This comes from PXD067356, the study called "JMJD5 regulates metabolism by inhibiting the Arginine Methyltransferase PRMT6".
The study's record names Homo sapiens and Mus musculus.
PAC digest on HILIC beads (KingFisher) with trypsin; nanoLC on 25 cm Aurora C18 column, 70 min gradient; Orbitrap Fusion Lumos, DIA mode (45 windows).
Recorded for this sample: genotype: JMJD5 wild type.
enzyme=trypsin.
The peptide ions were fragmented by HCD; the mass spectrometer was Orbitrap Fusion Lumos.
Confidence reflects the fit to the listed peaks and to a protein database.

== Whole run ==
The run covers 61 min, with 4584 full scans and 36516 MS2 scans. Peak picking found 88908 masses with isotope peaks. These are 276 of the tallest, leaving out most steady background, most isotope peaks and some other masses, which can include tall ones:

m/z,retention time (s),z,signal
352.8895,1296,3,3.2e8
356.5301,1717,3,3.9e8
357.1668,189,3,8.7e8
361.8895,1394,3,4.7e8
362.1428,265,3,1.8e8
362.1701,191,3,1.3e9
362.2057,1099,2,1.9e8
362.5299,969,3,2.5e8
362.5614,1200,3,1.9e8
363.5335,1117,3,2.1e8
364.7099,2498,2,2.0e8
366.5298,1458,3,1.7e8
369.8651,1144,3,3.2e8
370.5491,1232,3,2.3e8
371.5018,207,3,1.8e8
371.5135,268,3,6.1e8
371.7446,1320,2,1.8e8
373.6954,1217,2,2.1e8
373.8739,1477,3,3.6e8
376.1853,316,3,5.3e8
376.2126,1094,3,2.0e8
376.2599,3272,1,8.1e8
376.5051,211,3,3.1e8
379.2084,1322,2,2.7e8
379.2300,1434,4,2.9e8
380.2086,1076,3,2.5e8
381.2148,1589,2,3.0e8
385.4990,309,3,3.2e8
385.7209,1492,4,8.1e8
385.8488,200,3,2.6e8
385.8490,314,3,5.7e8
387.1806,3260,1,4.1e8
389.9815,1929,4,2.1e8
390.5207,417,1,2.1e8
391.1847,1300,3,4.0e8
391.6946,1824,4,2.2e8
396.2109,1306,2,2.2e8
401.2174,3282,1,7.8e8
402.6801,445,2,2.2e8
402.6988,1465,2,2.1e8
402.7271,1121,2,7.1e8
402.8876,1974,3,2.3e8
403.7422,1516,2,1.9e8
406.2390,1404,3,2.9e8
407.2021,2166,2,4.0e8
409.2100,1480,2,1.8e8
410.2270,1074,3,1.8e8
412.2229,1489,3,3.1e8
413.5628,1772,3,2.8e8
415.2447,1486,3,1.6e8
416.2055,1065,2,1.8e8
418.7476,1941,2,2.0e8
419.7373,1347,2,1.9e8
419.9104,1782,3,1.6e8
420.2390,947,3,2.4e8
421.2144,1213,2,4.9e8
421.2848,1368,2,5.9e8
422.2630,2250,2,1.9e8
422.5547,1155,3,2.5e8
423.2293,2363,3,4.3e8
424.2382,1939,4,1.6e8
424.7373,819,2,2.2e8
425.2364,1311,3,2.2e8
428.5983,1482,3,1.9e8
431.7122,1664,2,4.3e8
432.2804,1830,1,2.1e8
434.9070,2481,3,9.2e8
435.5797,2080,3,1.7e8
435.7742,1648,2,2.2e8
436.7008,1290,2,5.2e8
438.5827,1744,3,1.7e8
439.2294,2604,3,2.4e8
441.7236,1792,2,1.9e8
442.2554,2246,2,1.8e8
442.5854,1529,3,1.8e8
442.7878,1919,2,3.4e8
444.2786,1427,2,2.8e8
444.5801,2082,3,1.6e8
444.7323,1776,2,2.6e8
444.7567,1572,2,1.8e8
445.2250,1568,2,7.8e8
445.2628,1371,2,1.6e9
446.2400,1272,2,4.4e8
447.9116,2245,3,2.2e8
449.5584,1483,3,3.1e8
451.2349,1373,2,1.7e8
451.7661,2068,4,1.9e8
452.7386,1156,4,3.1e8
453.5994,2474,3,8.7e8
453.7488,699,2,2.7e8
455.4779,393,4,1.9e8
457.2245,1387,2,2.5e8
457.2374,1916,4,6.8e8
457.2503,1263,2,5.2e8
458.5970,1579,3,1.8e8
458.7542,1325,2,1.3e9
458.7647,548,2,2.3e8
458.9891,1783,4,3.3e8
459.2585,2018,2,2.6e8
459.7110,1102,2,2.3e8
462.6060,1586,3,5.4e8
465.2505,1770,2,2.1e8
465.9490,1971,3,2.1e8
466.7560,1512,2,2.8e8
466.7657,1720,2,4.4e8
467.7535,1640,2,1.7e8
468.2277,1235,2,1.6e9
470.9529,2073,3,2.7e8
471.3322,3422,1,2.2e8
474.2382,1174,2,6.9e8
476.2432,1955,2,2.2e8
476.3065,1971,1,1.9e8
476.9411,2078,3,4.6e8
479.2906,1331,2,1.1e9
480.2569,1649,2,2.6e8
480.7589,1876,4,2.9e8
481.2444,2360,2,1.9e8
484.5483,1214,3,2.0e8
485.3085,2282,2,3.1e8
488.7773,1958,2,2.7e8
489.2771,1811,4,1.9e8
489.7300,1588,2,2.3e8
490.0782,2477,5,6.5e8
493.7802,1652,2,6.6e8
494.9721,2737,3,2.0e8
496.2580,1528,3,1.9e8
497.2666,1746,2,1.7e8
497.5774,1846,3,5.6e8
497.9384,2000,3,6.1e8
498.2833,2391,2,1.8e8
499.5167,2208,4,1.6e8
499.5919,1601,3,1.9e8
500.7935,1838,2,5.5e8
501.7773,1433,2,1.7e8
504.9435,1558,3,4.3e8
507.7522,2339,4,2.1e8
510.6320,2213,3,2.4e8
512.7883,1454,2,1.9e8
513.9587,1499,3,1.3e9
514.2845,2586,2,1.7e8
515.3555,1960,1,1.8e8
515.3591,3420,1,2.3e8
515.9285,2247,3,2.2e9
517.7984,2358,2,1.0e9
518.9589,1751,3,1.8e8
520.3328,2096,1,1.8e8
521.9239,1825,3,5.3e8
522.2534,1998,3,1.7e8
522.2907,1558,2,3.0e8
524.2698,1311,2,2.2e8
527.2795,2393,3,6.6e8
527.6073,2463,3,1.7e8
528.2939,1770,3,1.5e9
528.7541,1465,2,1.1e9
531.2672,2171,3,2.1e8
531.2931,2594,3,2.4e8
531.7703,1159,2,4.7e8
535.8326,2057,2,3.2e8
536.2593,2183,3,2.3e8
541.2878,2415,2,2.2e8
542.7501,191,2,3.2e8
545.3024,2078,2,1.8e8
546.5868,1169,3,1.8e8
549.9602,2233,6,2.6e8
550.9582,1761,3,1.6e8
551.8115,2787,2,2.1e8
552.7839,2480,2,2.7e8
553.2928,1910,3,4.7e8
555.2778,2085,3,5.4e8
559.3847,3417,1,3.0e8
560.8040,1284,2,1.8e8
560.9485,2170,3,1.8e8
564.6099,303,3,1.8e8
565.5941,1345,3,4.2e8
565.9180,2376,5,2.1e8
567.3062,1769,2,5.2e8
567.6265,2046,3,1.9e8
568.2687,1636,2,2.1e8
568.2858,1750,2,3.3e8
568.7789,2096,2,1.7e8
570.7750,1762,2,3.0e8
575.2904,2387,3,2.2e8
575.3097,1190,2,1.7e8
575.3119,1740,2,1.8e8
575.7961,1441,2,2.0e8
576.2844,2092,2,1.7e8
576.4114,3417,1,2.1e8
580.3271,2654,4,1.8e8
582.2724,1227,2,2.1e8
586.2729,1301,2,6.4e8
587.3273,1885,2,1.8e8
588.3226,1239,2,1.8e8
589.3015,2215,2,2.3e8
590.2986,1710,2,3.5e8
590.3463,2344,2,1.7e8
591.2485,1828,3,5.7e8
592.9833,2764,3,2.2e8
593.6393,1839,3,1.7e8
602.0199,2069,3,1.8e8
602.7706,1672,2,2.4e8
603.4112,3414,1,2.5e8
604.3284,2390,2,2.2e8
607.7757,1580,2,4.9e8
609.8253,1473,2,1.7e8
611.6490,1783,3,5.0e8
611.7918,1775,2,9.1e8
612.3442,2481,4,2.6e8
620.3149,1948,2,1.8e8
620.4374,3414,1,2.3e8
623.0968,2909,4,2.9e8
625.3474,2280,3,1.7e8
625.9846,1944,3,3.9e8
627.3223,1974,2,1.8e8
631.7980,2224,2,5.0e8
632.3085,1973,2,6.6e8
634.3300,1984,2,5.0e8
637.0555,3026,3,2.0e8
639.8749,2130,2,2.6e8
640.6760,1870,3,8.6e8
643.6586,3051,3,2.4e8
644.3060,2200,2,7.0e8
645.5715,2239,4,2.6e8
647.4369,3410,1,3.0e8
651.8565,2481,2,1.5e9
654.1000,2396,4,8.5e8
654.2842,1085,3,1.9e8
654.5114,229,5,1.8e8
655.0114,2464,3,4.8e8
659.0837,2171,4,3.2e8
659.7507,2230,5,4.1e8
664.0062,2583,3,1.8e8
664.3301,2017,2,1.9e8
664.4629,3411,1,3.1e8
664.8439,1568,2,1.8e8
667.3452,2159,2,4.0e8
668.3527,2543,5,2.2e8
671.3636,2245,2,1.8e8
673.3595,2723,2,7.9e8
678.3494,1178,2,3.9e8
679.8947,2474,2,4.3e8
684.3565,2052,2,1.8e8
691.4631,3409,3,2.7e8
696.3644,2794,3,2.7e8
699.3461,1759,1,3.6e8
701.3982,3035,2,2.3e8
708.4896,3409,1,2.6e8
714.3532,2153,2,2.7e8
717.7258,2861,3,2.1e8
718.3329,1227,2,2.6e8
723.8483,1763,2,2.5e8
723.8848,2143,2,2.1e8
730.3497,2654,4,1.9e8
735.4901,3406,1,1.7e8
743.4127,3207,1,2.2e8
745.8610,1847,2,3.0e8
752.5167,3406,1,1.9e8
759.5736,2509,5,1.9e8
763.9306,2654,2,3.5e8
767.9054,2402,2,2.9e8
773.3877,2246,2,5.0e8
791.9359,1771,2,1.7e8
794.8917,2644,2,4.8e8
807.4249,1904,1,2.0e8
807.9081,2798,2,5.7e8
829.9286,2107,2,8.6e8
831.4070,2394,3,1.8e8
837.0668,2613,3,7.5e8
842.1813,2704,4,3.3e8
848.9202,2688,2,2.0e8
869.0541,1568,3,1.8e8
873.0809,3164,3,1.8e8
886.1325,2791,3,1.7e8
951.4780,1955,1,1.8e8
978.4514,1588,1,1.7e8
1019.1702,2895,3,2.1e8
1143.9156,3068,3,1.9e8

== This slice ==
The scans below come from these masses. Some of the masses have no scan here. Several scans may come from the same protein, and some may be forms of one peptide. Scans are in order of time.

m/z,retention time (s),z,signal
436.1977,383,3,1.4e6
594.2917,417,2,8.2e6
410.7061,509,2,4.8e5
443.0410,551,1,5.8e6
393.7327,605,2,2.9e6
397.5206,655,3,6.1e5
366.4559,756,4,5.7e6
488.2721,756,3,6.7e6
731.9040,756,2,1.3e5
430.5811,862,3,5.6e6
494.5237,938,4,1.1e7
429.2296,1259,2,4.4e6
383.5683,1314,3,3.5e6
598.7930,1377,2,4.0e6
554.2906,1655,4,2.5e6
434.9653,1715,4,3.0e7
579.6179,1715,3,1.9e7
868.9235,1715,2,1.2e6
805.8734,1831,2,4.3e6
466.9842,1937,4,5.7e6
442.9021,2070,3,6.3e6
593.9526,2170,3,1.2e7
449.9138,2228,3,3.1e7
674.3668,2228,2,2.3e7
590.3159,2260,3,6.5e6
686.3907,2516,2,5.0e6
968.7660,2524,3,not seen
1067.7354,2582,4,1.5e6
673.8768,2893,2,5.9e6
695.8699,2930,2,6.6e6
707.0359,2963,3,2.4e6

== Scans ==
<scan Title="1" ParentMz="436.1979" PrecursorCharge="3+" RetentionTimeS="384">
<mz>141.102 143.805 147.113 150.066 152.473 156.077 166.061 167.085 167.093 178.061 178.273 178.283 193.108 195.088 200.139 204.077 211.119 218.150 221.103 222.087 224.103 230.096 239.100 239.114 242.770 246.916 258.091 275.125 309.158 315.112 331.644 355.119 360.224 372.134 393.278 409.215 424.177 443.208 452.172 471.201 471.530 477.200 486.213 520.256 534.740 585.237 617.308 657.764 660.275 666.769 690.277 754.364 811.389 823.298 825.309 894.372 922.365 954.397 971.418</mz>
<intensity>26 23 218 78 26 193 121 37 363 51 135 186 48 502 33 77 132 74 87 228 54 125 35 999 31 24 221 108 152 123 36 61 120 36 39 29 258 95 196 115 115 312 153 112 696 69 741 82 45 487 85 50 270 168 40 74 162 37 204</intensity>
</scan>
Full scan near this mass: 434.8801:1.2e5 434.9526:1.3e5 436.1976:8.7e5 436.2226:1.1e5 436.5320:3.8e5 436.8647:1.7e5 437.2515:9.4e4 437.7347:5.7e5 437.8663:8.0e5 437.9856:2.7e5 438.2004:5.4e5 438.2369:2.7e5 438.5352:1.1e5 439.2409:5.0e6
Putative peptide: THPC[Carbamidomethyl]GHPC[Carbamidomethyl]GGVK - firm
Annotation: y1+ = 147.11, internal GH-CO = 167.09, internal GH = 195.09, a2+ = 211.12, b2-H2O+ = 221.10, internal PC[Carbamidomethyl]-CO = 230.10, b2+ = 239.11, internal PC[Carbamidomethyl] = 258.09, y6++ = 309.16, internal PC[Carbamidomethyl]G = 315.11, internal C[Carbamidomethyl]GH = 355.12, y4+ = 360.22, internal PC[Carbamidomethyl]GG = 372.13, internal HPC[Carbamidomethyl]G = 452.17, internal PC[Carbamidomethyl]GGV = 471.20, y9++ = 486.21, y5+ = 520.26, y10++ = 534.74, y6+ = 617.31, b6+ = 690.28, y7+ = 754.36, y8+ = 811.39, y9-NH3+ = 954.40, y9+ = 971.42

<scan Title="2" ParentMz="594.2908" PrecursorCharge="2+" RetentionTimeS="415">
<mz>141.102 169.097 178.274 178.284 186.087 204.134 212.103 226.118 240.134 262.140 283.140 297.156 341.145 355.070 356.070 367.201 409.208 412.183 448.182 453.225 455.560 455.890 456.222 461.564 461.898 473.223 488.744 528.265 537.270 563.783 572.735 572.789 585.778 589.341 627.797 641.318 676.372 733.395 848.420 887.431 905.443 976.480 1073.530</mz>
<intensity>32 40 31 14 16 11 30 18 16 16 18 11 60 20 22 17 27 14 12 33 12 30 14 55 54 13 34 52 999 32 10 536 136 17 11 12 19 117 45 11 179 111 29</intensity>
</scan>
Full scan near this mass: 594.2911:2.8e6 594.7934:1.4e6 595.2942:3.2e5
Putative peptide: [Carbamyl]-APAGDGSQTRGK - good
Annotation: internal PA-CO = 141.10, internal PA = 169.10, y2+ = 204.13, b2+ = 212.10, internal PAG = 226.12, b3+ = 283.14, internal PAGD = 341.15, y7++ = 367.20, y9++ = 453.23, y10++ = 488.74, y11-H2O++ = 528.27, y11++ = 537.27, precursor-NH3++ = 585.78, y5+ = 589.34, y6+ = 676.37, y7+ = 733.40, y8+ = 848.42, y9-H2O+ = 887.43, y9+ = 905.44, y10+ = 976.48, y11+ = 1073.53

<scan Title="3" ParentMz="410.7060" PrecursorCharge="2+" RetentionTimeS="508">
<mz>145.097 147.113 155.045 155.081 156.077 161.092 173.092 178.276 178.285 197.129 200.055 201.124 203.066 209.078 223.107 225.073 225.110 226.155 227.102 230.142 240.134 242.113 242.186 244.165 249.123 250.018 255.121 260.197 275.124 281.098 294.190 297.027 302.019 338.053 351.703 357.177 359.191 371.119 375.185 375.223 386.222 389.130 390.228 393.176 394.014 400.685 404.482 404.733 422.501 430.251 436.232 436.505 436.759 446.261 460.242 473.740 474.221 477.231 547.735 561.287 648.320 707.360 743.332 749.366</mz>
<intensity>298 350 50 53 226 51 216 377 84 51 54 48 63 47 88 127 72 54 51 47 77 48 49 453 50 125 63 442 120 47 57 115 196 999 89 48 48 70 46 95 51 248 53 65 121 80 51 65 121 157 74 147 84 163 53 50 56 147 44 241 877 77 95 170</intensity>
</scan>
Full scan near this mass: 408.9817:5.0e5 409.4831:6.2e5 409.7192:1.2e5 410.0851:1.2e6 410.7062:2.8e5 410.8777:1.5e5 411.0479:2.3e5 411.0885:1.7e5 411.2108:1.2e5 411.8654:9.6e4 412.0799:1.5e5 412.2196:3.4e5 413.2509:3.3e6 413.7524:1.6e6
Putative peptide: ATSDADLK - firm
Annotation: a2+ = 145.10, y1+ = 147.11, b2-H2O+ = 155.08, b2+ = 173.09, b3-H2O+ = 242.11, y2-H2O+ = 242.19, y2+ = 260.20, y7++ = 375.19, y3+ = 375.22, internal SDAD = 389.13, y4+ = 446.26, y5+ = 561.29, y6+ = 648.32, y7+ = 749.37

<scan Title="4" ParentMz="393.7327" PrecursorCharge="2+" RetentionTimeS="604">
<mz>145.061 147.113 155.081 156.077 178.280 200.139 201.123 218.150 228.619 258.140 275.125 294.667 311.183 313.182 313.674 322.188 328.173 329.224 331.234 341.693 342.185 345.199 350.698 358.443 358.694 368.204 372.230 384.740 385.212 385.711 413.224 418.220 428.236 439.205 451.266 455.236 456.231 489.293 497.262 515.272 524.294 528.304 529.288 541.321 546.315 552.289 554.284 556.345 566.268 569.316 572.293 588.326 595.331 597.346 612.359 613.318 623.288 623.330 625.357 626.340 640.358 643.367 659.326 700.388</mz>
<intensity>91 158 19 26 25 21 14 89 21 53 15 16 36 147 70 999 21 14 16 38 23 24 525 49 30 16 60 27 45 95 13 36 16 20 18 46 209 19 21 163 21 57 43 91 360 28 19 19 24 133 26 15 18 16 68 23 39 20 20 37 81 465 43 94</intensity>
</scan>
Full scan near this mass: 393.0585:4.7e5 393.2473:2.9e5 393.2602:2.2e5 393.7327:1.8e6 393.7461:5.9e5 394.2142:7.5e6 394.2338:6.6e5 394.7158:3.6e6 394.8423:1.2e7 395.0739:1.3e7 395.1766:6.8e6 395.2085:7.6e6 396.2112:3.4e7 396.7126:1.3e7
Putative peptide: [Carbamyl]-RGAQLAK - fair
Annotation: y1+ = 147.11, y2-H2O+ = 200.14, y2-NH3+ = 201.12, y2+ = 218.15, b4++ = 228.62, b3+ = 328.17, y3+ = 331.23, a4+ = 428.24, b4-NH3+ = 439.21, b4+ = 456.23, a5+ = 541.32, b5-NH3+ = 552.29, b5+ = 569.32, a6+ = 612.36, b6-NH3+ = 623.33, b6+ = 640.36

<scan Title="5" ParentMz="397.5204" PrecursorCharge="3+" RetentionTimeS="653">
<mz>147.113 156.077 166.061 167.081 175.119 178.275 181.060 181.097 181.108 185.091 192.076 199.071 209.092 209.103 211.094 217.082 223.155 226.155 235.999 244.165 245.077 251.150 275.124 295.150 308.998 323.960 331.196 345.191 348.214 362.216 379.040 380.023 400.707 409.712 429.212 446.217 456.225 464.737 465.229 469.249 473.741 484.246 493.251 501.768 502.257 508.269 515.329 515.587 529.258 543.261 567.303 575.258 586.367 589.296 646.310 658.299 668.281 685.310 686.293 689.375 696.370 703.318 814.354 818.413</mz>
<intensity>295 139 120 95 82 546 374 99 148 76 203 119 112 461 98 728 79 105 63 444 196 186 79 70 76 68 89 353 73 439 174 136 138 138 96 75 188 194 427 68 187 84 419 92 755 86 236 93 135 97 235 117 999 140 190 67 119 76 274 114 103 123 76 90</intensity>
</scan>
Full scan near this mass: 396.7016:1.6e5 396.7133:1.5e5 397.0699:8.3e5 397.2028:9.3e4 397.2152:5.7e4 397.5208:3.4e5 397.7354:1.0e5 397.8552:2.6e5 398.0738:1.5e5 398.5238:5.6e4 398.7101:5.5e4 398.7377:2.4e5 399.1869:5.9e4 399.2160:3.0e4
Putative peptide: DEQEMRASPK - firm
Annotation: y1+ = 147.11, a2+ = 217.08, y2-H2O+ = 226.16, y2+ = 244.17, b2+ = 245.08, y3+ = 331.20, y6++ = 345.19, y7-H2O++ = 400.71, y7++ = 409.71, internal MRAS = 446.22, y8-H2O++ = 464.74, y8-NH3++ = 465.23, y8++ = 473.74, y9-H2O++ = 529.26, y6+ = 689.38, y7+ = 818.41

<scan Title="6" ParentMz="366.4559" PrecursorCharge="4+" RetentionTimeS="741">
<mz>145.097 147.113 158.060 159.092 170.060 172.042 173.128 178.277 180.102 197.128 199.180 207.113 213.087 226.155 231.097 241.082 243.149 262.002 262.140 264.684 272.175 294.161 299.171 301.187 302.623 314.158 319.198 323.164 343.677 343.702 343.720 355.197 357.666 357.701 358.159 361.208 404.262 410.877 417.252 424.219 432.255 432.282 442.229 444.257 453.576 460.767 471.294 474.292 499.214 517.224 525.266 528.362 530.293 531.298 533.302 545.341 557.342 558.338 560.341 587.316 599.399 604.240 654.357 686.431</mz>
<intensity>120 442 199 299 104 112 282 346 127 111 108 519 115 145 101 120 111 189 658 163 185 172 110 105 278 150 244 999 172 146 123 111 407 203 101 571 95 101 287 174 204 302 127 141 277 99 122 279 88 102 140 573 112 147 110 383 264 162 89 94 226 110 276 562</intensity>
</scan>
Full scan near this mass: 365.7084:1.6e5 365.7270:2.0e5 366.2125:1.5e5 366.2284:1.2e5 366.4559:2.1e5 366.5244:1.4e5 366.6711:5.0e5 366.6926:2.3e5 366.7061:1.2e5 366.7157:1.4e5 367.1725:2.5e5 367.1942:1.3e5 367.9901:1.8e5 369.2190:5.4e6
Putative peptide: KPESTSFSAPRKK - firm
Annotation: y1+ = 147.11, b2+ = 226.16, y4++ = 264.68, y6++ = 343.72, b3+ = 355.20, y7++ = 417.25, b4-H2O+ = 424.22, b4+ = 442.23, y8++ = 460.77, b5-H2O+ = 525.27, y4+ = 528.36, y5+ = 599.40, y6+ = 686.43

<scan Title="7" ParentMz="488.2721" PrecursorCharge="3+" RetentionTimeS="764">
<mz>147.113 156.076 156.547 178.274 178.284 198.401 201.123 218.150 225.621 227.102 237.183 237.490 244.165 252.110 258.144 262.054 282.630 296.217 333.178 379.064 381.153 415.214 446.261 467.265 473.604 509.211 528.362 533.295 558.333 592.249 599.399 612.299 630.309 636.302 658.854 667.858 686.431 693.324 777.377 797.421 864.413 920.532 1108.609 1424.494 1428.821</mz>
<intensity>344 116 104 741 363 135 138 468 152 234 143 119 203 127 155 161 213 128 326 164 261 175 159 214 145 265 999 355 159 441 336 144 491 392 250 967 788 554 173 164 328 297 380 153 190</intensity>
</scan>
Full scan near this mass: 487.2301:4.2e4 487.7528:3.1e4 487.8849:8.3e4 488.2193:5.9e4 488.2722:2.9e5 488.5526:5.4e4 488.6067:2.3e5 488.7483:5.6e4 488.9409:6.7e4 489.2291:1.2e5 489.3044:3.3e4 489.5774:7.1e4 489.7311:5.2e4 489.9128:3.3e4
Same neutral mass as scan 6, at another charge and at about the same time. Shared peaks include that scan's y1+, y4+, y5+ and y6+.
Putative peptide: KPESTSFSAPRKK - firm
Annotation: y1+ = 147.11, internal PE = 227.10, y4+ = 528.36, y5+ = 599.40, b6-H2O+ = 612.30, b6+ = 630.31, b12++ = 658.85, y12++ = 667.86, y6+ = 686.43, b7+ = 777.38, b8+ = 864.41, y8+ = 920.53, y10+ = 1108.61

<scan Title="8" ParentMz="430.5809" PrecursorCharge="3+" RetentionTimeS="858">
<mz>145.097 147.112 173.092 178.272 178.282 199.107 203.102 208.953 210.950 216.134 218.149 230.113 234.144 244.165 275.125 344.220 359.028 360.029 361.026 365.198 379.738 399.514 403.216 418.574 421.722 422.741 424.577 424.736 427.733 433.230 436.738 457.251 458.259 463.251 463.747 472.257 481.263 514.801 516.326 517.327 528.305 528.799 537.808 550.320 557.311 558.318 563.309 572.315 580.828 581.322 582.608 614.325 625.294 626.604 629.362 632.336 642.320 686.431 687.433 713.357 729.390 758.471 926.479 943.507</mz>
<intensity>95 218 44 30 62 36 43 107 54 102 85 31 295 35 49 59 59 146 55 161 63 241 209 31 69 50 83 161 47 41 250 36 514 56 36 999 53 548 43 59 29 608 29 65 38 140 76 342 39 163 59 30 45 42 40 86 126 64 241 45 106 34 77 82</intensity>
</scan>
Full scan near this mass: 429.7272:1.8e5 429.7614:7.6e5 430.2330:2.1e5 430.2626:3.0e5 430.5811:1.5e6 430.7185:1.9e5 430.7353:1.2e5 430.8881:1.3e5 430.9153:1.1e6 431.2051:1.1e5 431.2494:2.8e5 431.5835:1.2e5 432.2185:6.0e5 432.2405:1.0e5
Putative peptide: RNRAISSSAISK - good
Annotation: y1+ = 147.11, y2-H2O+ = 216.13, y2+ = 234.14, precursor-H2O+++ = 424.58, b8-H2O++ = 427.73, b8++ = 436.74, b9-H2O++ = 463.25, b9-NH3++ = 463.75, b9++ = 472.26, b4-NH3+ = 481.26, b10++ = 528.80, b11-H2O++ = 563.31, b11++ = 572.32, b9-NH3+ = 926.48, b9+ = 943.51

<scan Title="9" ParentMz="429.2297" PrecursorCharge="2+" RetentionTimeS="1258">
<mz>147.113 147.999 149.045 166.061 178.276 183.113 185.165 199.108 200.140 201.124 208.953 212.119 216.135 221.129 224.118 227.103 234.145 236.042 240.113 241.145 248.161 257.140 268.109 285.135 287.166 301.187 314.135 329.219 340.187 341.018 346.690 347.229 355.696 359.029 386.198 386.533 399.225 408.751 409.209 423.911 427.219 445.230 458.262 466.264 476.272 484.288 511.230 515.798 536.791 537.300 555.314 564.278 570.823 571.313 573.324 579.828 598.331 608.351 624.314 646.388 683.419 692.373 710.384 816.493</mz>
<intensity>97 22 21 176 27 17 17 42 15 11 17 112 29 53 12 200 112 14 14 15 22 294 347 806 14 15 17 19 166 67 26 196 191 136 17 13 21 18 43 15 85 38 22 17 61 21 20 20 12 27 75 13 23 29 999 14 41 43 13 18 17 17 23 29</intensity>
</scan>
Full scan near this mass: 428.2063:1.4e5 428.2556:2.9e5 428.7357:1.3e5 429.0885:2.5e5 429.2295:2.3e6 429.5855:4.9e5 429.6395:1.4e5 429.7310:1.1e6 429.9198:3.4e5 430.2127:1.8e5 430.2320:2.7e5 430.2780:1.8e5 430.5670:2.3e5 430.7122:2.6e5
Putative peptide: FHPELSK - firm
Annotation: y1+ = 147.11, internal LS-H2O = 183.11, internal PE-CO = 199.11, internal LS = 201.12, y2-H2O+ = 216.14, internal PE = 227.10, y2+ = 234.15, a2+ = 257.14, b2+ = 285.14, y5++ = 287.17, y3-H2O+ = 329.22, internal PEL = 340.19, y6-H2O++ = 346.69, y3+ = 347.23, y6++ = 355.70, internal PELS = 427.22, y4-H2O+ = 458.26, y4+ = 476.27, b4+ = 511.23, y5-H2O+ = 555.31, y5+ = 573.32, b5+ = 624.31, y6-H2O+ = 692.37, y6+ = 710.38

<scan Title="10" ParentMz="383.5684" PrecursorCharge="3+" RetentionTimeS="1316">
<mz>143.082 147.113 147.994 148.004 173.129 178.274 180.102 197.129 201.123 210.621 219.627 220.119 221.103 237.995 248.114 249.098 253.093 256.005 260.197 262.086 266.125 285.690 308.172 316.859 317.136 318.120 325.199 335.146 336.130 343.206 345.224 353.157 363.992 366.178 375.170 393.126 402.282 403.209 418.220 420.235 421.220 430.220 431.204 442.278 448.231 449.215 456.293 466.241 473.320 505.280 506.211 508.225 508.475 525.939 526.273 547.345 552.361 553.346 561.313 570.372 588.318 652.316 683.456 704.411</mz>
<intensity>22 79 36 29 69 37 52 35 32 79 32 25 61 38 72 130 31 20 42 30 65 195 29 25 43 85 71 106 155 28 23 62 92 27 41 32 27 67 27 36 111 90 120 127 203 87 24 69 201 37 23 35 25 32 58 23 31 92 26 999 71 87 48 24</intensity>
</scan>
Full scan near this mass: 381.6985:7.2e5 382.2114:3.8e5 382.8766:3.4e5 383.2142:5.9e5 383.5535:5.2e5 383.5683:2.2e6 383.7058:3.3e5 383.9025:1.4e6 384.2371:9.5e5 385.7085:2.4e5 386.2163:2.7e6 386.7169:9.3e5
Putative peptide: QHSILPARVK - firm
Annotation: y1+ = 147.11, internal SI-CO = 173.13, internal SI = 201.12, b2-H2O+ = 248.11, b2-NH3+ = 249.10, b2+ = 266.13, y5++ = 285.69, internal PAR = 325.20, b3-H2O+ = 335.15, b3-NH3+ = 336.13, b3+ = 353.16, y3+ = 402.28, b4-H2O+ = 448.23, b4-NH3+ = 449.22, y4-NH3+ = 456.29, b4+ = 466.24, y4+ = 473.32, y5-NH3+ = 553.35, b5-H2O+ = 561.31, y5+ = 570.37, y6+ = 683.46

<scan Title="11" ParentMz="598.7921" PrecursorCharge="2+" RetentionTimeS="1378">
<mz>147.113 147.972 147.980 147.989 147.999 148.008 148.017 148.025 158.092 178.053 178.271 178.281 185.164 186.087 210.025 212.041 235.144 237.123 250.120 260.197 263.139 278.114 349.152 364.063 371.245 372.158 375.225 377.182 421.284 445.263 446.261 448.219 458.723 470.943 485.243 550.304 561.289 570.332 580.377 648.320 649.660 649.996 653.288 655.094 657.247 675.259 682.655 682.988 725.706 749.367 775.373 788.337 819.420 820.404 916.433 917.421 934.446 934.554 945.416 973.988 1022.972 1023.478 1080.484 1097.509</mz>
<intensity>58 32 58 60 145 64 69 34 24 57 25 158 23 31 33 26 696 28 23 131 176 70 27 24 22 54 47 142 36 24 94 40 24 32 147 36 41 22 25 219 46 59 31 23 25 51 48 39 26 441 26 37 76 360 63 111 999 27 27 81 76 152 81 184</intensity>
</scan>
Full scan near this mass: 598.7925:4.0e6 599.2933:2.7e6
Against scan 3, the neutral mass is about 376.17 Da heavier. Recurring here: that scan's y1+, y2+, y3+, y4+, y5+, y6+ and y7+.
Putative peptide: VYNATSDADLK - firm
Annotation: y1+ = 147.11, internal NA-CO = 158.09, internal NA = 186.09, a2+ = 235.14, internal YN-CO = 250.12, y2+ = 260.20, b2+ = 263.14, internal YN = 278.11, internal YNA = 349.15, y3+ = 375.23, b3+ = 377.18, y4+ = 446.26, b4+ = 448.22, y9-H2O++ = 458.72, y5+ = 561.29, y6+ = 648.32, y7+ = 749.37, y8+ = 820.40, y9-H2O+ = 916.43, y9-NH3+ = 917.42, y9+ = 934.45, y10-NH3+ = 1080.48, y10+ = 1097.51

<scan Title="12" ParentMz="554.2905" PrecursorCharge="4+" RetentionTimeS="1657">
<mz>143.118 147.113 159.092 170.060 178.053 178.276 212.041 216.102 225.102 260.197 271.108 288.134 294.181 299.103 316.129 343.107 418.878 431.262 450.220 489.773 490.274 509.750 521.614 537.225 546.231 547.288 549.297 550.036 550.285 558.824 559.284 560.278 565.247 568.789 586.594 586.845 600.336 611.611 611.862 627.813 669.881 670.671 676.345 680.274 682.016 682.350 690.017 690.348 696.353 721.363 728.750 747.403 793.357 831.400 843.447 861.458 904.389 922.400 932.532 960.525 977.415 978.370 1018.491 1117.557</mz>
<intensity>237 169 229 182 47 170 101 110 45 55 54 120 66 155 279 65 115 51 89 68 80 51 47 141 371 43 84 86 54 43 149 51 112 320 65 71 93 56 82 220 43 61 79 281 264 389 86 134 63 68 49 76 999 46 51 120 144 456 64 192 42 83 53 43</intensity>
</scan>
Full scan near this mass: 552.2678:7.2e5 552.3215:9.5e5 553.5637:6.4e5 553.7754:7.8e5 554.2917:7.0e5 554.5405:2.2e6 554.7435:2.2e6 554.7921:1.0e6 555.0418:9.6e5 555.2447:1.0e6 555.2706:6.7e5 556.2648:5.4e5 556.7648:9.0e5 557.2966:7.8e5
Putative peptide: GINARYVSVHVDNSRDLGNK - good
Annotation: a2+ = 143.12, y1+ = 147.11, y11+++ = 418.88, y4+ = 431.26, internal ARYV = 490.27, y9++ = 509.75, b10++ = 549.30, precursor-NH3++++ = 550.04, precursor-NH3++++ M+1 = 550.29, y10++ = 559.28, y11++ = 627.81, y18+++ = 682.02, y18+++ M+1 = 682.35, b19+++ = 690.02, b19+++ M+1 = 690.35, b8-H2O+ = 843.45, b8+ = 861.46, a9+ = 932.53, b9+ = 960.53, y9+ = 1018.49, y10+ = 1117.56

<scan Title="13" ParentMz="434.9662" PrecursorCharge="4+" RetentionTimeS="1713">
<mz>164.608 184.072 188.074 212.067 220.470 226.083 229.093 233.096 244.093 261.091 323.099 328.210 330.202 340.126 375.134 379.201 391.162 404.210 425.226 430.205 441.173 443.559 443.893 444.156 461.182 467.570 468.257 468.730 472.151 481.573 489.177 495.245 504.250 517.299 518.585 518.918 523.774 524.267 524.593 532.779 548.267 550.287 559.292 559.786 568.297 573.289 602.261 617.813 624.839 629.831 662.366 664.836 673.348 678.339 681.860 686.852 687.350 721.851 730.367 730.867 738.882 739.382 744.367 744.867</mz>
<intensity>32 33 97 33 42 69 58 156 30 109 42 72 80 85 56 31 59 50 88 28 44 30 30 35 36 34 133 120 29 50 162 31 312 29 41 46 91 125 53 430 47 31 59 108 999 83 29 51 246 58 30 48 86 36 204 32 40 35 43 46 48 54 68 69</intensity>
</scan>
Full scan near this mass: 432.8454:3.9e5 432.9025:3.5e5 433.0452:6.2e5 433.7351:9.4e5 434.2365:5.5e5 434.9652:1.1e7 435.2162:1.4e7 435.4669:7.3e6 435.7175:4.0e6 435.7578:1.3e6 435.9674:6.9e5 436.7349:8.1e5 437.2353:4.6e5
Putative peptide: MENNLAEFERRAEK - firm
Annotation: y5+++ = 220.47, internal EN-H2O = 226.08, internal NN = 229.09, a2+ = 233.10, internal EN = 244.09, b2+ = 261.09, y5++ = 330.20, b3+ = 375.13, y9+++ = 379.20, a4+ = 461.18, y7++ = 468.26, b4-NH3+ = 472.15, b4+ = 489.18, y8-H2O++ = 523.77, y8-NH3++ = 524.27, y8++ = 532.78, y9-H2O++ = 559.29, y9-NH3++ = 559.79, y9++ = 568.30, b5+ = 602.26, y10++ = 624.84, y11-NH3++ = 673.35, y11++ = 681.86, y12-NH3++ = 730.37, y12-NH3++ M+1 = 730.87, y12++ = 738.88, y12++ M+1 = 739.38

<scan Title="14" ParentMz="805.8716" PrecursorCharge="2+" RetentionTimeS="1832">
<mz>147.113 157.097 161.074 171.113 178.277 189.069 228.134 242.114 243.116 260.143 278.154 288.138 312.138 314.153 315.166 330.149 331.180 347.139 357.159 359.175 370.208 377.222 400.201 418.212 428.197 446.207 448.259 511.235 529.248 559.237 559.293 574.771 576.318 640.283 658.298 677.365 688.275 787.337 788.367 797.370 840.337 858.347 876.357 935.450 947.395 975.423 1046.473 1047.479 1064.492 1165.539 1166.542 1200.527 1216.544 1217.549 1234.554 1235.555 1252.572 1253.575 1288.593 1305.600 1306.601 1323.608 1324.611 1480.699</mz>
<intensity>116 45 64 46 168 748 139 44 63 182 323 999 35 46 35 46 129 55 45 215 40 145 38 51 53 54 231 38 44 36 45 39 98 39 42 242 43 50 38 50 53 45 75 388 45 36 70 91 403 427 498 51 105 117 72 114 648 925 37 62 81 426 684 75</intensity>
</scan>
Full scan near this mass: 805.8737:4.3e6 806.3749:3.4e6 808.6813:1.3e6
Putative peptide: MGVASTEEETQAVMK - firm
Annotation: y1+ = 147.11, internal GV = 157.10, a2+ = 161.07, internal VA = 171.11, b2+ = 189.07, internal GVA = 228.13, a3+ = 260.14, y2+ = 278.15, b3+ = 288.14, internal GVAS = 315.17, a4+ = 331.18, b4+ = 359.18, y3+ = 377.22, a5+ = 418.21, b5-H2O+ = 428.20, b5+ = 446.21, y4+ = 448.26, b6-H2O+ = 529.25, y5-NH3+ = 559.29, y5+ = 576.32, y6+ = 677.37, b8-H2O+ = 787.34, y8+ = 935.45, y9-H2O+ = 1046.47, y9-H2O+ M+1 = 1047.48, y9+ = 1064.49, y10+ = 1165.54, y10+ M+1 = 1166.54, y11-H2O+ = 1234.55, y11-NH3+ = 1235.56, y11+ = 1252.57, y11+ M+1 = 1253.58, y12-H2O+ = 1305.60, y12-H2O+ M+1 = 1306.60, y12+ = 1323.61, y12+ M+1 = 1324.61

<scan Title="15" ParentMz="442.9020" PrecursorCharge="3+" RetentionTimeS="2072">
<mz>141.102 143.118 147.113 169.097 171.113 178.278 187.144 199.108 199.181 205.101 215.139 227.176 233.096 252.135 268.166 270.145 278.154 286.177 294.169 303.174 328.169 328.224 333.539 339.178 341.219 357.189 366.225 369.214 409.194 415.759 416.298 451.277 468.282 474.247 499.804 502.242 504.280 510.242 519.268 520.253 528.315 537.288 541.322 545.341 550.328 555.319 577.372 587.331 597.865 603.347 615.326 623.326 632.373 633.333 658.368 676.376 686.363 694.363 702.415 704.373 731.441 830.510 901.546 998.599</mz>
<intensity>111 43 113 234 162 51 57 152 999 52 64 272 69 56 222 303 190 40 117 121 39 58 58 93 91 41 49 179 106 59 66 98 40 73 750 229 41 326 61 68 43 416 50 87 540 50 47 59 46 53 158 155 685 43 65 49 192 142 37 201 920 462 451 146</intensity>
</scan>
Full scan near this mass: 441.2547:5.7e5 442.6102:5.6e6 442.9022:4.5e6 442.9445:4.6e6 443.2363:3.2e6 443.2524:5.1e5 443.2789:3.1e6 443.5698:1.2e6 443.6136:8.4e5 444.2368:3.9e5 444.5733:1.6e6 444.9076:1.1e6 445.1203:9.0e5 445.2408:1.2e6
Putative peptide: EARYIAITMMK - firm
Annotation: y1+ = 147.11, y3++ = 205.10, y2+ = 278.15, b3-H2O+ = 339.18, b3+ = 357.19, y3+ = 409.19, b4-H2O+ = 502.24, y4+ = 510.24, b4+ = 520.25, b5-H2O+ = 615.33, y5+ = 623.33, b5+ = 633.33, a6+ = 676.38, b6-H2O+ = 686.36, y6+ = 694.36, b6+ = 704.37

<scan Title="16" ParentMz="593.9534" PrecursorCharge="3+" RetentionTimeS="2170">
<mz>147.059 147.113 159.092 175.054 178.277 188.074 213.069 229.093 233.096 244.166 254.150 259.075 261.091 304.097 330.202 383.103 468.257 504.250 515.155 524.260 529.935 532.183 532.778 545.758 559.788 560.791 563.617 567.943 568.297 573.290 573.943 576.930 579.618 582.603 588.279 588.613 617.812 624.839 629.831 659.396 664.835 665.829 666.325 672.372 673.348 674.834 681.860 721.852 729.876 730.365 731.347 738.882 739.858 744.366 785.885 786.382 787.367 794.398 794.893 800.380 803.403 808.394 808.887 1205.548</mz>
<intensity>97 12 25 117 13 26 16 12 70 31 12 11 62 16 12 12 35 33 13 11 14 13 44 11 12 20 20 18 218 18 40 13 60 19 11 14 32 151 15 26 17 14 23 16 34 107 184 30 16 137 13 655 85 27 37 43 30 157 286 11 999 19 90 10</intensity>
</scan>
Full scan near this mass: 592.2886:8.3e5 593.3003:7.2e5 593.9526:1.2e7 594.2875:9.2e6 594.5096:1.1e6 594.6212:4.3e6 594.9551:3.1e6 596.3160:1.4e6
Relative to scan 13, this peptide measures about 43.00 Da heavier. The peaks in common include scan 13's y5++, y7++, y8++, y9++, y10++, y11++ and y12++. Moved by the same mass: scan 13's b2+ to 304.10, b4+ to 532.18.
Putative peptide: [Carbamyl]-MENNLAEFERRAEK - good
Annotation: a1+ = 147.06, y1+ = 147.11, b1+ = 175.05, internal NN = 229.09, b2+ = 304.10, y5++ = 330.20, y7++ = 468.26, b4-NH3+ = 515.16, y8-NH3++ = 524.26, b4+ = 532.18, y8++ = 532.78, y9-NH3++ = 559.79, y9++ = 568.30, precursor-NH3+++ = 588.28, precursor-NH3+++ M+1 = 588.61, y10++ = 624.84, y5+ = 659.40, y11-NH3++ = 673.35, y11++ = 681.86, y12-H2O++ = 729.88, y12-NH3++ = 730.37, y12++ = 738.88, y13-H2O++ = 794.40, y13-NH3++ = 794.89, y13++ = 803.40

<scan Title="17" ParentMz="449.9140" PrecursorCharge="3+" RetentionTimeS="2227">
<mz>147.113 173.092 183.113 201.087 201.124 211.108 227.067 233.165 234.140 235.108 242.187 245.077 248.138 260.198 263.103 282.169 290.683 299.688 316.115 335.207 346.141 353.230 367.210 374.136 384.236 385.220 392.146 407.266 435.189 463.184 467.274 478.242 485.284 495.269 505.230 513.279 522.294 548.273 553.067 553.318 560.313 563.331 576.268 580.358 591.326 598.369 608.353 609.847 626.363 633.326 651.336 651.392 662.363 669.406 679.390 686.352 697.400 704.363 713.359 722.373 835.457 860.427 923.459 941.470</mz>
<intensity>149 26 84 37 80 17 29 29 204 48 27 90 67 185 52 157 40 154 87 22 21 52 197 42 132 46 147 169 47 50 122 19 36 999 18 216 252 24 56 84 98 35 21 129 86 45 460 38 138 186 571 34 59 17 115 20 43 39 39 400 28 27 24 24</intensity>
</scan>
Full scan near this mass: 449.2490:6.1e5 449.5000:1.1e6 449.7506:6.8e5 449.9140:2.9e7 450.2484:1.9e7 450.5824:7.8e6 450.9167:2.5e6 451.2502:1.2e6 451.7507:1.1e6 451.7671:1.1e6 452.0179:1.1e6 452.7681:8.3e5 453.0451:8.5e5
Putative peptide: EVRQLAEDFLK - firm
Annotation: y1+ = 147.11, internal AE-CO = 173.09, internal AE = 201.09, a2+ = 201.12, b2-H2O+ = 211.11, internal ED-H2O = 227.07, internal DF-CO = 235.11, y2-H2O+ = 242.19, internal ED = 245.08, b4-H2O++ = 248.14, y2+ = 260.20, internal DF = 263.10, internal AED = 316.12, b3-H2O+ = 367.21, internal EDF-H2O = 374.14, internal VRQ = 384.24, b3+ = 385.22, internal EDF = 392.15, y3+ = 407.27, internal AEDF = 463.18, a4+ = 485.28, b4-H2O+ = 495.27, internal EDFL = 505.23, b4+ = 513.28, y4+ = 522.29, y9++ = 560.31, a5+ = 598.37, b5-H2O+ = 608.35, y10++ = 609.85, b5+ = 626.36, y5-H2O+ = 633.33, y5+ = 651.34, a6+ = 669.41, b6-H2O+ = 679.39, b6+ = 697.40, y6-H2O+ = 704.36, y6+ = 722.37, y7+ = 835.46, b8-H2O+ = 923.46, b8+ = 941.47

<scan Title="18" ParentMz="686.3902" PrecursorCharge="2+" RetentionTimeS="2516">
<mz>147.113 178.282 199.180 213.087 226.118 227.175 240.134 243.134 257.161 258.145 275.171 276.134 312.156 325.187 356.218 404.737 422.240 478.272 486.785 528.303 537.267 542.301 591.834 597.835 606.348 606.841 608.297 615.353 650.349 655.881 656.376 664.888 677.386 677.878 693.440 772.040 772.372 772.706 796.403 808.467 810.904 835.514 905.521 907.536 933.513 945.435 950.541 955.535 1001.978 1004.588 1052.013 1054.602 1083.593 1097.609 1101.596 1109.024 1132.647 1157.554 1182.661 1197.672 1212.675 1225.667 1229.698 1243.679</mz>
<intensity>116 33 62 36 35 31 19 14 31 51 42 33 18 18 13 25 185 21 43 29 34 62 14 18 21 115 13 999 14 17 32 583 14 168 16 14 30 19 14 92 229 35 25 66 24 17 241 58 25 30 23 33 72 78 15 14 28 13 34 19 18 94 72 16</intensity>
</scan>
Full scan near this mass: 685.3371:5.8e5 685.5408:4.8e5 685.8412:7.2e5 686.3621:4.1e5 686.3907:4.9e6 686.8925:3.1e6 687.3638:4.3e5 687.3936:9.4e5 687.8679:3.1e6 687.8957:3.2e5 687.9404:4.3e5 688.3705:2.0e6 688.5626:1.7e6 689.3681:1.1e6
Putative peptide: [Carbamyl]-VPQVRVLDFQK - good
Annotation: y1+ = 147.11, internal PQ = 226.12, b2+ = 240.13, y2-H2O+ = 257.16, y2-NH3+ = 258.15, y2+ = 275.17, internal FQ = 276.13, internal PQV = 325.19, y3+ = 422.24, y4+ = 537.27, y10-H2O++ = 606.35, y10-NH3++ = 606.84, y10++ = 615.35, y5+ = 650.35, precursor-H2O++ = 677.39, precursor-NH3++ = 677.88, internal PQVRVL = 693.44, b7+ = 835.51, y7+ = 905.52, b8-NH3+ = 933.51, b8+ = 950.54, y8+ = 1004.59, b9+ = 1097.61, y9+ = 1132.65, a10+ = 1197.67, y10-NH3+ = 1212.68, b10+ = 1225.67, y10+ = 1229.70

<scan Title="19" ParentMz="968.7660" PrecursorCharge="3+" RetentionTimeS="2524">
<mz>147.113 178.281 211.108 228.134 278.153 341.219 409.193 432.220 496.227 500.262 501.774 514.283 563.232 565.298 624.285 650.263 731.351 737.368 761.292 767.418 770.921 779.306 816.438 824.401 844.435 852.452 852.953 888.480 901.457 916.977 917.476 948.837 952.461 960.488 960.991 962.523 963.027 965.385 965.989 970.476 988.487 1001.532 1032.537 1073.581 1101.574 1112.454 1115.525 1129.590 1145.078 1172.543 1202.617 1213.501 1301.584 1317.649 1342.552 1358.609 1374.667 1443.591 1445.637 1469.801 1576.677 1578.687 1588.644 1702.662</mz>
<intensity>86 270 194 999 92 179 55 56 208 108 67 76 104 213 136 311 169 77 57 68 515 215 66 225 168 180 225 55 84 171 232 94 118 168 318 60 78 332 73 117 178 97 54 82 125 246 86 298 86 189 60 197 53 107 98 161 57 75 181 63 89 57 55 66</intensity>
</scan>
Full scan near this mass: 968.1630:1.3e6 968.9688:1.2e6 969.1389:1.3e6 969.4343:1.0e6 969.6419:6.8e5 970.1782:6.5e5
Putative peptide: TSSRPAMIGSLTDGSTETFWESGDEDK - firm
Annotation: y1+ = 147.11, b4+ = 432.22, y5+ = 563.23, y6+ = 650.26, b7+ = 731.35, y7-H2O+ = 761.29, y7+ = 779.31, a8+ = 816.44, b8+ = 844.44, b9+ = 901.46, a10+ = 960.49, y8+ = 965.39, b10+ = 988.49, a11+ = 1073.58, b11+ = 1101.57, y9+ = 1112.45, b12+ = 1202.62, y10+ = 1213.50, b13+ = 1317.65, y11+ = 1342.55, y25++ = 1358.61, b14+ = 1374.67, y12+ = 1443.59, y15+ = 1702.66

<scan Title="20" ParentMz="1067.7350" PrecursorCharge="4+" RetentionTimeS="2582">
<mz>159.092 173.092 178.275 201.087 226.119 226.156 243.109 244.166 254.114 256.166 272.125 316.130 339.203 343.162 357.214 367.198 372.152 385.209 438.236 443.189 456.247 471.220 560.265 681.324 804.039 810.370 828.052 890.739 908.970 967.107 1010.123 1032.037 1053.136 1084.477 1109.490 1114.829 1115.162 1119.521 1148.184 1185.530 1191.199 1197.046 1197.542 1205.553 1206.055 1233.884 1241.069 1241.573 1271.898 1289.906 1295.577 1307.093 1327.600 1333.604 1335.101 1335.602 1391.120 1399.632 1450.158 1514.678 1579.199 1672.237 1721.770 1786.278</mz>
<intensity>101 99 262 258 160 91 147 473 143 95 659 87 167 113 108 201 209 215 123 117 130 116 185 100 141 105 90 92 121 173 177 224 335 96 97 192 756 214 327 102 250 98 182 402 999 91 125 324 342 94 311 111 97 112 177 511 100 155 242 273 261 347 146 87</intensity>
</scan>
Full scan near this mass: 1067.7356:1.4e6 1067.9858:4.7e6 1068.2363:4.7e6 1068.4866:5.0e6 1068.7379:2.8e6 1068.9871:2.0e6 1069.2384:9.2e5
Putative peptide: EAALANQEVWEETQGMAPPSRWYFNQDSAC[Carbamidomethyl]RESGGAPK - good
Annotation: imm(W) = 159.09, a2+ = 173.09, b2+ = 201.09, internal GAP = 226.12, y2-H2O+ = 226.16, y2+ = 244.17, b3-H2O+ = 254.11, internal AAL = 256.17, b3+ = 272.13, a4+ = 357.21, b4-H2O+ = 367.20, internal NQE = 372.15, b4+ = 385.21, b5-H2O+ = 438.24, internal ANQE = 443.19, b5+ = 456.25, internal NQEV = 471.22, y11++ = 560.27, b7-NH3+ = 681.32, y21+++ = 804.04, b8-NH3+ = 810.37, y29+++ = 1114.83, y11+ = 1119.52, y21-NH3++ = 1197.05, y21-NH3++ M+1 = 1197.54, y21++ = 1205.55, y21++ M+1 = 1206.06, y22++ = 1241.07, b11+ = 1241.57, y24++ = 1335.10, y24++ M+1 = 1335.60

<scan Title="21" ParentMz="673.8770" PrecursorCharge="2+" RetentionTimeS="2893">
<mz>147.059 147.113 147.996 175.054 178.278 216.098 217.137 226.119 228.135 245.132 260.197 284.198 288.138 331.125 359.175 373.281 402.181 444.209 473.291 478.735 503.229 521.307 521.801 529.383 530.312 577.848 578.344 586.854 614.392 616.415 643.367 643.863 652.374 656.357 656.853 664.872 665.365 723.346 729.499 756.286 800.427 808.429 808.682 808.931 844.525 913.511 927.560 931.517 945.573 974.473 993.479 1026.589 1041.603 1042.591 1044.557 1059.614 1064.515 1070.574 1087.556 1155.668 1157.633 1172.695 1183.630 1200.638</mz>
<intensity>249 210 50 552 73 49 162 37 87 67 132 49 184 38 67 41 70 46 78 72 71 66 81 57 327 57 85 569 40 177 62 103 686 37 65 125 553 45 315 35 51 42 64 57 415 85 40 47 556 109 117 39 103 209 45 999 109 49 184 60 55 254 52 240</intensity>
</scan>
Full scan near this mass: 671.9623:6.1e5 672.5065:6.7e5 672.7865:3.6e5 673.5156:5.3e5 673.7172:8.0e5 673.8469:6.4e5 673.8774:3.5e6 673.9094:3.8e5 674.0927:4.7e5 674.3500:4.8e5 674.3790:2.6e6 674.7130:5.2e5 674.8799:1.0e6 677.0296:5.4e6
Putative peptide: [Carbamyl]-MINTDLSRILK - good
Annotation: a1+ = 147.06, y1+ = 147.11, b1+ = 175.05, internal NT = 216.10, internal IN = 228.14, y2+ = 260.20, b2+ = 288.14, internal NTD = 331.13, y3+ = 373.28, b3+ = 402.18, internal INTD = 444.21, y8++ = 473.29, b8-H2O++ = 478.74, b4+ = 503.23, y9-H2O++ = 521.31, y9-NH3++ = 521.80, y4+ = 529.38, y9++ = 530.31, y10-H2O++ = 577.85, y10-NH3++ = 578.34, y10++ = 586.85, y5+ = 616.42, precursor-H2O++ = 664.87, precursor-NH3++ = 665.37, y6+ = 729.50, y7+ = 844.53, y8-H2O+ = 927.56, y8+ = 945.57, b8+ = 974.47, y9-H2O+ = 1041.60, y9-NH3+ = 1042.59, y9+ = 1059.61, b9+ = 1087.56, y10-NH3+ = 1155.67, y10+ = 1172.70, b10+ = 1200.64

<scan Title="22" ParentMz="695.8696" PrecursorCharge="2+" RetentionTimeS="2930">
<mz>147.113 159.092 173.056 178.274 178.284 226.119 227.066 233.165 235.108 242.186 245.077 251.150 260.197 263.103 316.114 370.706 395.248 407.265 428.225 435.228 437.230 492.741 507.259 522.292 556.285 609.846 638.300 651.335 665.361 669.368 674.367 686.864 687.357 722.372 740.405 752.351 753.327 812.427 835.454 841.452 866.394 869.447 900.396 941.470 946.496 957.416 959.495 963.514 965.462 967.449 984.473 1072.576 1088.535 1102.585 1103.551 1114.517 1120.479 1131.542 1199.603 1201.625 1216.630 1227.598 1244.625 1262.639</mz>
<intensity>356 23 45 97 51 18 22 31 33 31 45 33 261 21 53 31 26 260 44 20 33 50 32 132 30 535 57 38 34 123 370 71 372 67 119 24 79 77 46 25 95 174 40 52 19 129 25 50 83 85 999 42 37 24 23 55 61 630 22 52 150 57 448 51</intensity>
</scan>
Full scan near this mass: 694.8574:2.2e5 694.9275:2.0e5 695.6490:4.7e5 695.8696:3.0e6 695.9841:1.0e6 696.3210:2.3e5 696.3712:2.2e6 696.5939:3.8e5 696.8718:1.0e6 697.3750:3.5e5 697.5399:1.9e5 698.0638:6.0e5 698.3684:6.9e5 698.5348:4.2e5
Against scan 17, this peptide measures about 43.00 Da heavier. Shared peaks include that scan's y1+, y2+, y3+, y4+, y5+, y6+, y7+ and y10++. Shifted by that mass: scan 17's b3+ to 428.23, b4+ to 556.29, b5+ to 669.37, b6+ to 740.41, b8+ to 984.47.
Putative peptide: [Carbamyl]-EVRQLAEDFLK - good
Annotation: y1+ = 147.11, b1+ = 173.06, internal ED-H2O = 227.07, internal DF-CO = 235.11, y2-H2O+ = 242.19, internal ED = 245.08, y2+ = 260.20, internal DF = 263.10, internal AED = 316.11, b6++ = 370.71, y3+ = 407.27, b3+ = 428.23, b7++ = 435.23, b8++ = 492.74, y4+ = 522.29, b4+ = 556.29, y10++ = 609.85, y5+ = 651.34, b5+ = 669.37, precursor-H2O++ = 686.86, precursor-NH3++ = 687.36, y6+ = 722.37, b6+ = 740.41, y7+ = 835.45, a7+ = 841.45, b7+ = 869.45, y8-NH3+ = 946.50, y8+ = 963.51, b8-NH3+ = 967.45, b8+ = 984.47, y9-NH3+ = 1102.59, a9+ = 1103.55, b9-NH3+ = 1114.52, b9+ = 1131.54, a10+ = 1216.63, b10-NH3+ = 1227.60, b10+ = 1244.63

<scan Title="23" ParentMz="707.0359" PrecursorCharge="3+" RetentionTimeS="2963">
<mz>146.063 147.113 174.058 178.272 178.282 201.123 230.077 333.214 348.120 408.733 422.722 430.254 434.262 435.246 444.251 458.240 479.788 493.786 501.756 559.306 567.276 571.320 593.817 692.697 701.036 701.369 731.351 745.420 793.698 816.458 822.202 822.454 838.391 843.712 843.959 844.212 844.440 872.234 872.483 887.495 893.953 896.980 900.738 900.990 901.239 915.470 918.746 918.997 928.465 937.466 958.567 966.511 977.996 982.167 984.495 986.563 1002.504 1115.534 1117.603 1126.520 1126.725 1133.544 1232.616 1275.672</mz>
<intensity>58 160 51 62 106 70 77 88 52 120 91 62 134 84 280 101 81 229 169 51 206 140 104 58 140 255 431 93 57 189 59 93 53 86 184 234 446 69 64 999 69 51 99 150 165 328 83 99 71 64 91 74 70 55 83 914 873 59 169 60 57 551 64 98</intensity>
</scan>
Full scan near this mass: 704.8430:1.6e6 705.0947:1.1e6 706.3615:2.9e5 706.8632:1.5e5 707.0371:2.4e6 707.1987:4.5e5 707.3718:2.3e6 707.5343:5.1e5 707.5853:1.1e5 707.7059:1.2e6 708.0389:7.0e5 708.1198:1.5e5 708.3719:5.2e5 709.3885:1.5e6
Putative peptide: TSSSRLLAAVMSALC[Carbamidomethyl]HTSVK - firm
Annotation: y1+ = 147.11, y3+ = 333.21, b8++ = 408.73, y7++ = 422.72, y4+ = 434.26, b9-H2O++ = 435.25, b9++ = 444.25, y8++ = 458.24, b10++ = 493.79, y9++ = 501.76, b11++ = 559.31, y10++ = 567.28, y5+ = 571.32, b12-H2O++ = 593.82, precursor-H2O+++ = 701.04, precursor-NH3+++ = 701.37, y6+ = 731.35, b7+ = 745.42, b8+ = 816.46, y7+ = 844.44, b9+ = 887.50, b17++ = 893.95, y8+ = 915.47, b18-H2O++ = 928.47, b18++ = 937.47, a10+ = 958.57, b19-H2O++ = 978.00, y9-H2O+ = 984.50, b10+ = 986.56, y9+ = 1002.50, y10-H2O+ = 1115.53, b11+ = 1117.60, y10+ = 1133.54, y11+ = 1232.62, b13+ = 1275.67

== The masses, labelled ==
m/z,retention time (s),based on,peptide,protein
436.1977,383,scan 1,THPC[Carbamidomethyl]GHPC[Carbamidomethyl]GGVK,MYCBP2
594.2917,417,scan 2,[Carbamyl]-APAGDGSQTRGK,HAUS8
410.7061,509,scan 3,ATSDADLK,MYCBP2
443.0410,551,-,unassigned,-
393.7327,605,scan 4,[Carbamyl]-RGAQLAK (uncertain),"SNRPA1, if the peptide is right"
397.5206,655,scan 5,DEQEMRASPK,MYCBP2
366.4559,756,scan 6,KPESTSFSAPRKK,HAUS8
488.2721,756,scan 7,KPESTSFSAPRKK,HAUS8
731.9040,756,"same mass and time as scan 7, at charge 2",KPESTSFSAPRKK,HAUS8
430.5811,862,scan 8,RNRAISSSAISK,CPSF7
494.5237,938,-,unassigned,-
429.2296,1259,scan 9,FHPELSK,MYCBP2
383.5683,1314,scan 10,QHSILPARVK,MYCBP2
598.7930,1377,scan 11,VYNATSDADLK,MYCBP2
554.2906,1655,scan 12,GINARYVSVHVDNSRDLGNK,MYCBP2
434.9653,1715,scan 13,MENNLAEFERRAEK,HAUS8
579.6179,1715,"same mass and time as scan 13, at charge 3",MENNLAEFERRAEK,HAUS8
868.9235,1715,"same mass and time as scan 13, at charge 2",MENNLAEFERRAEK,HAUS8
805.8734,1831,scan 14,MGVASTEEETQAVMK,MYCBP2
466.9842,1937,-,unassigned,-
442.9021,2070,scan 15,EARYIAITMMK,MYCBP2
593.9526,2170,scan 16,[Carbamyl]-MENNLAEFERRAEK,HAUS8
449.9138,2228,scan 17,EVRQLAEDFLK,DDX5
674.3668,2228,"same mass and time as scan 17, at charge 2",EVRQLAEDFLK,DDX5
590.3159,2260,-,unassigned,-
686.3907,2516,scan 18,[Carbamyl]-VPQVRVLDFQK,SNRPA1
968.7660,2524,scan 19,TSSRPAMIGSLTDGSTETFWESGDEDK,MYCBP2
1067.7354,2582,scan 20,EAALANQEVWEETQGMAPPSRWYFNQDSAC[Carbamidomethyl]RESGGAPK,HAUS8
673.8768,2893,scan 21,[Carbamyl]-MINTDLSRILK,RPL4
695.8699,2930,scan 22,[Carbamyl]-EVRQLAEDFLK,DDX5
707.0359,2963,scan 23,TSSSRLLAAVMSALC[Carbamidomethyl]HTSVK,MYCBP2

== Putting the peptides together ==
- Scans 1, 3, 5, 9, 10, 11, 12, 14, 15, 19 and 23: 11 peptides of E3 ubiquitin-protein ligase MYCBP2 (MYCBP2, O75592). These scans cover residues 1210-1224, 1582-1601, 2367-2377, 2978-2987, 3057-3063, 3487-3496, 3750-3776, 3789-3808, 3939-3949 and 4390-4401 of its 4678 residues.
- Scans 2, 6, 7, 13, 16 and 20: 4 peptides of HAUS augmin-like complex subunit 8 (HAUS8, Q9BT25). These scans cover residues 50-61, 126-138, 163-176 and 325-362 of its 410 residues.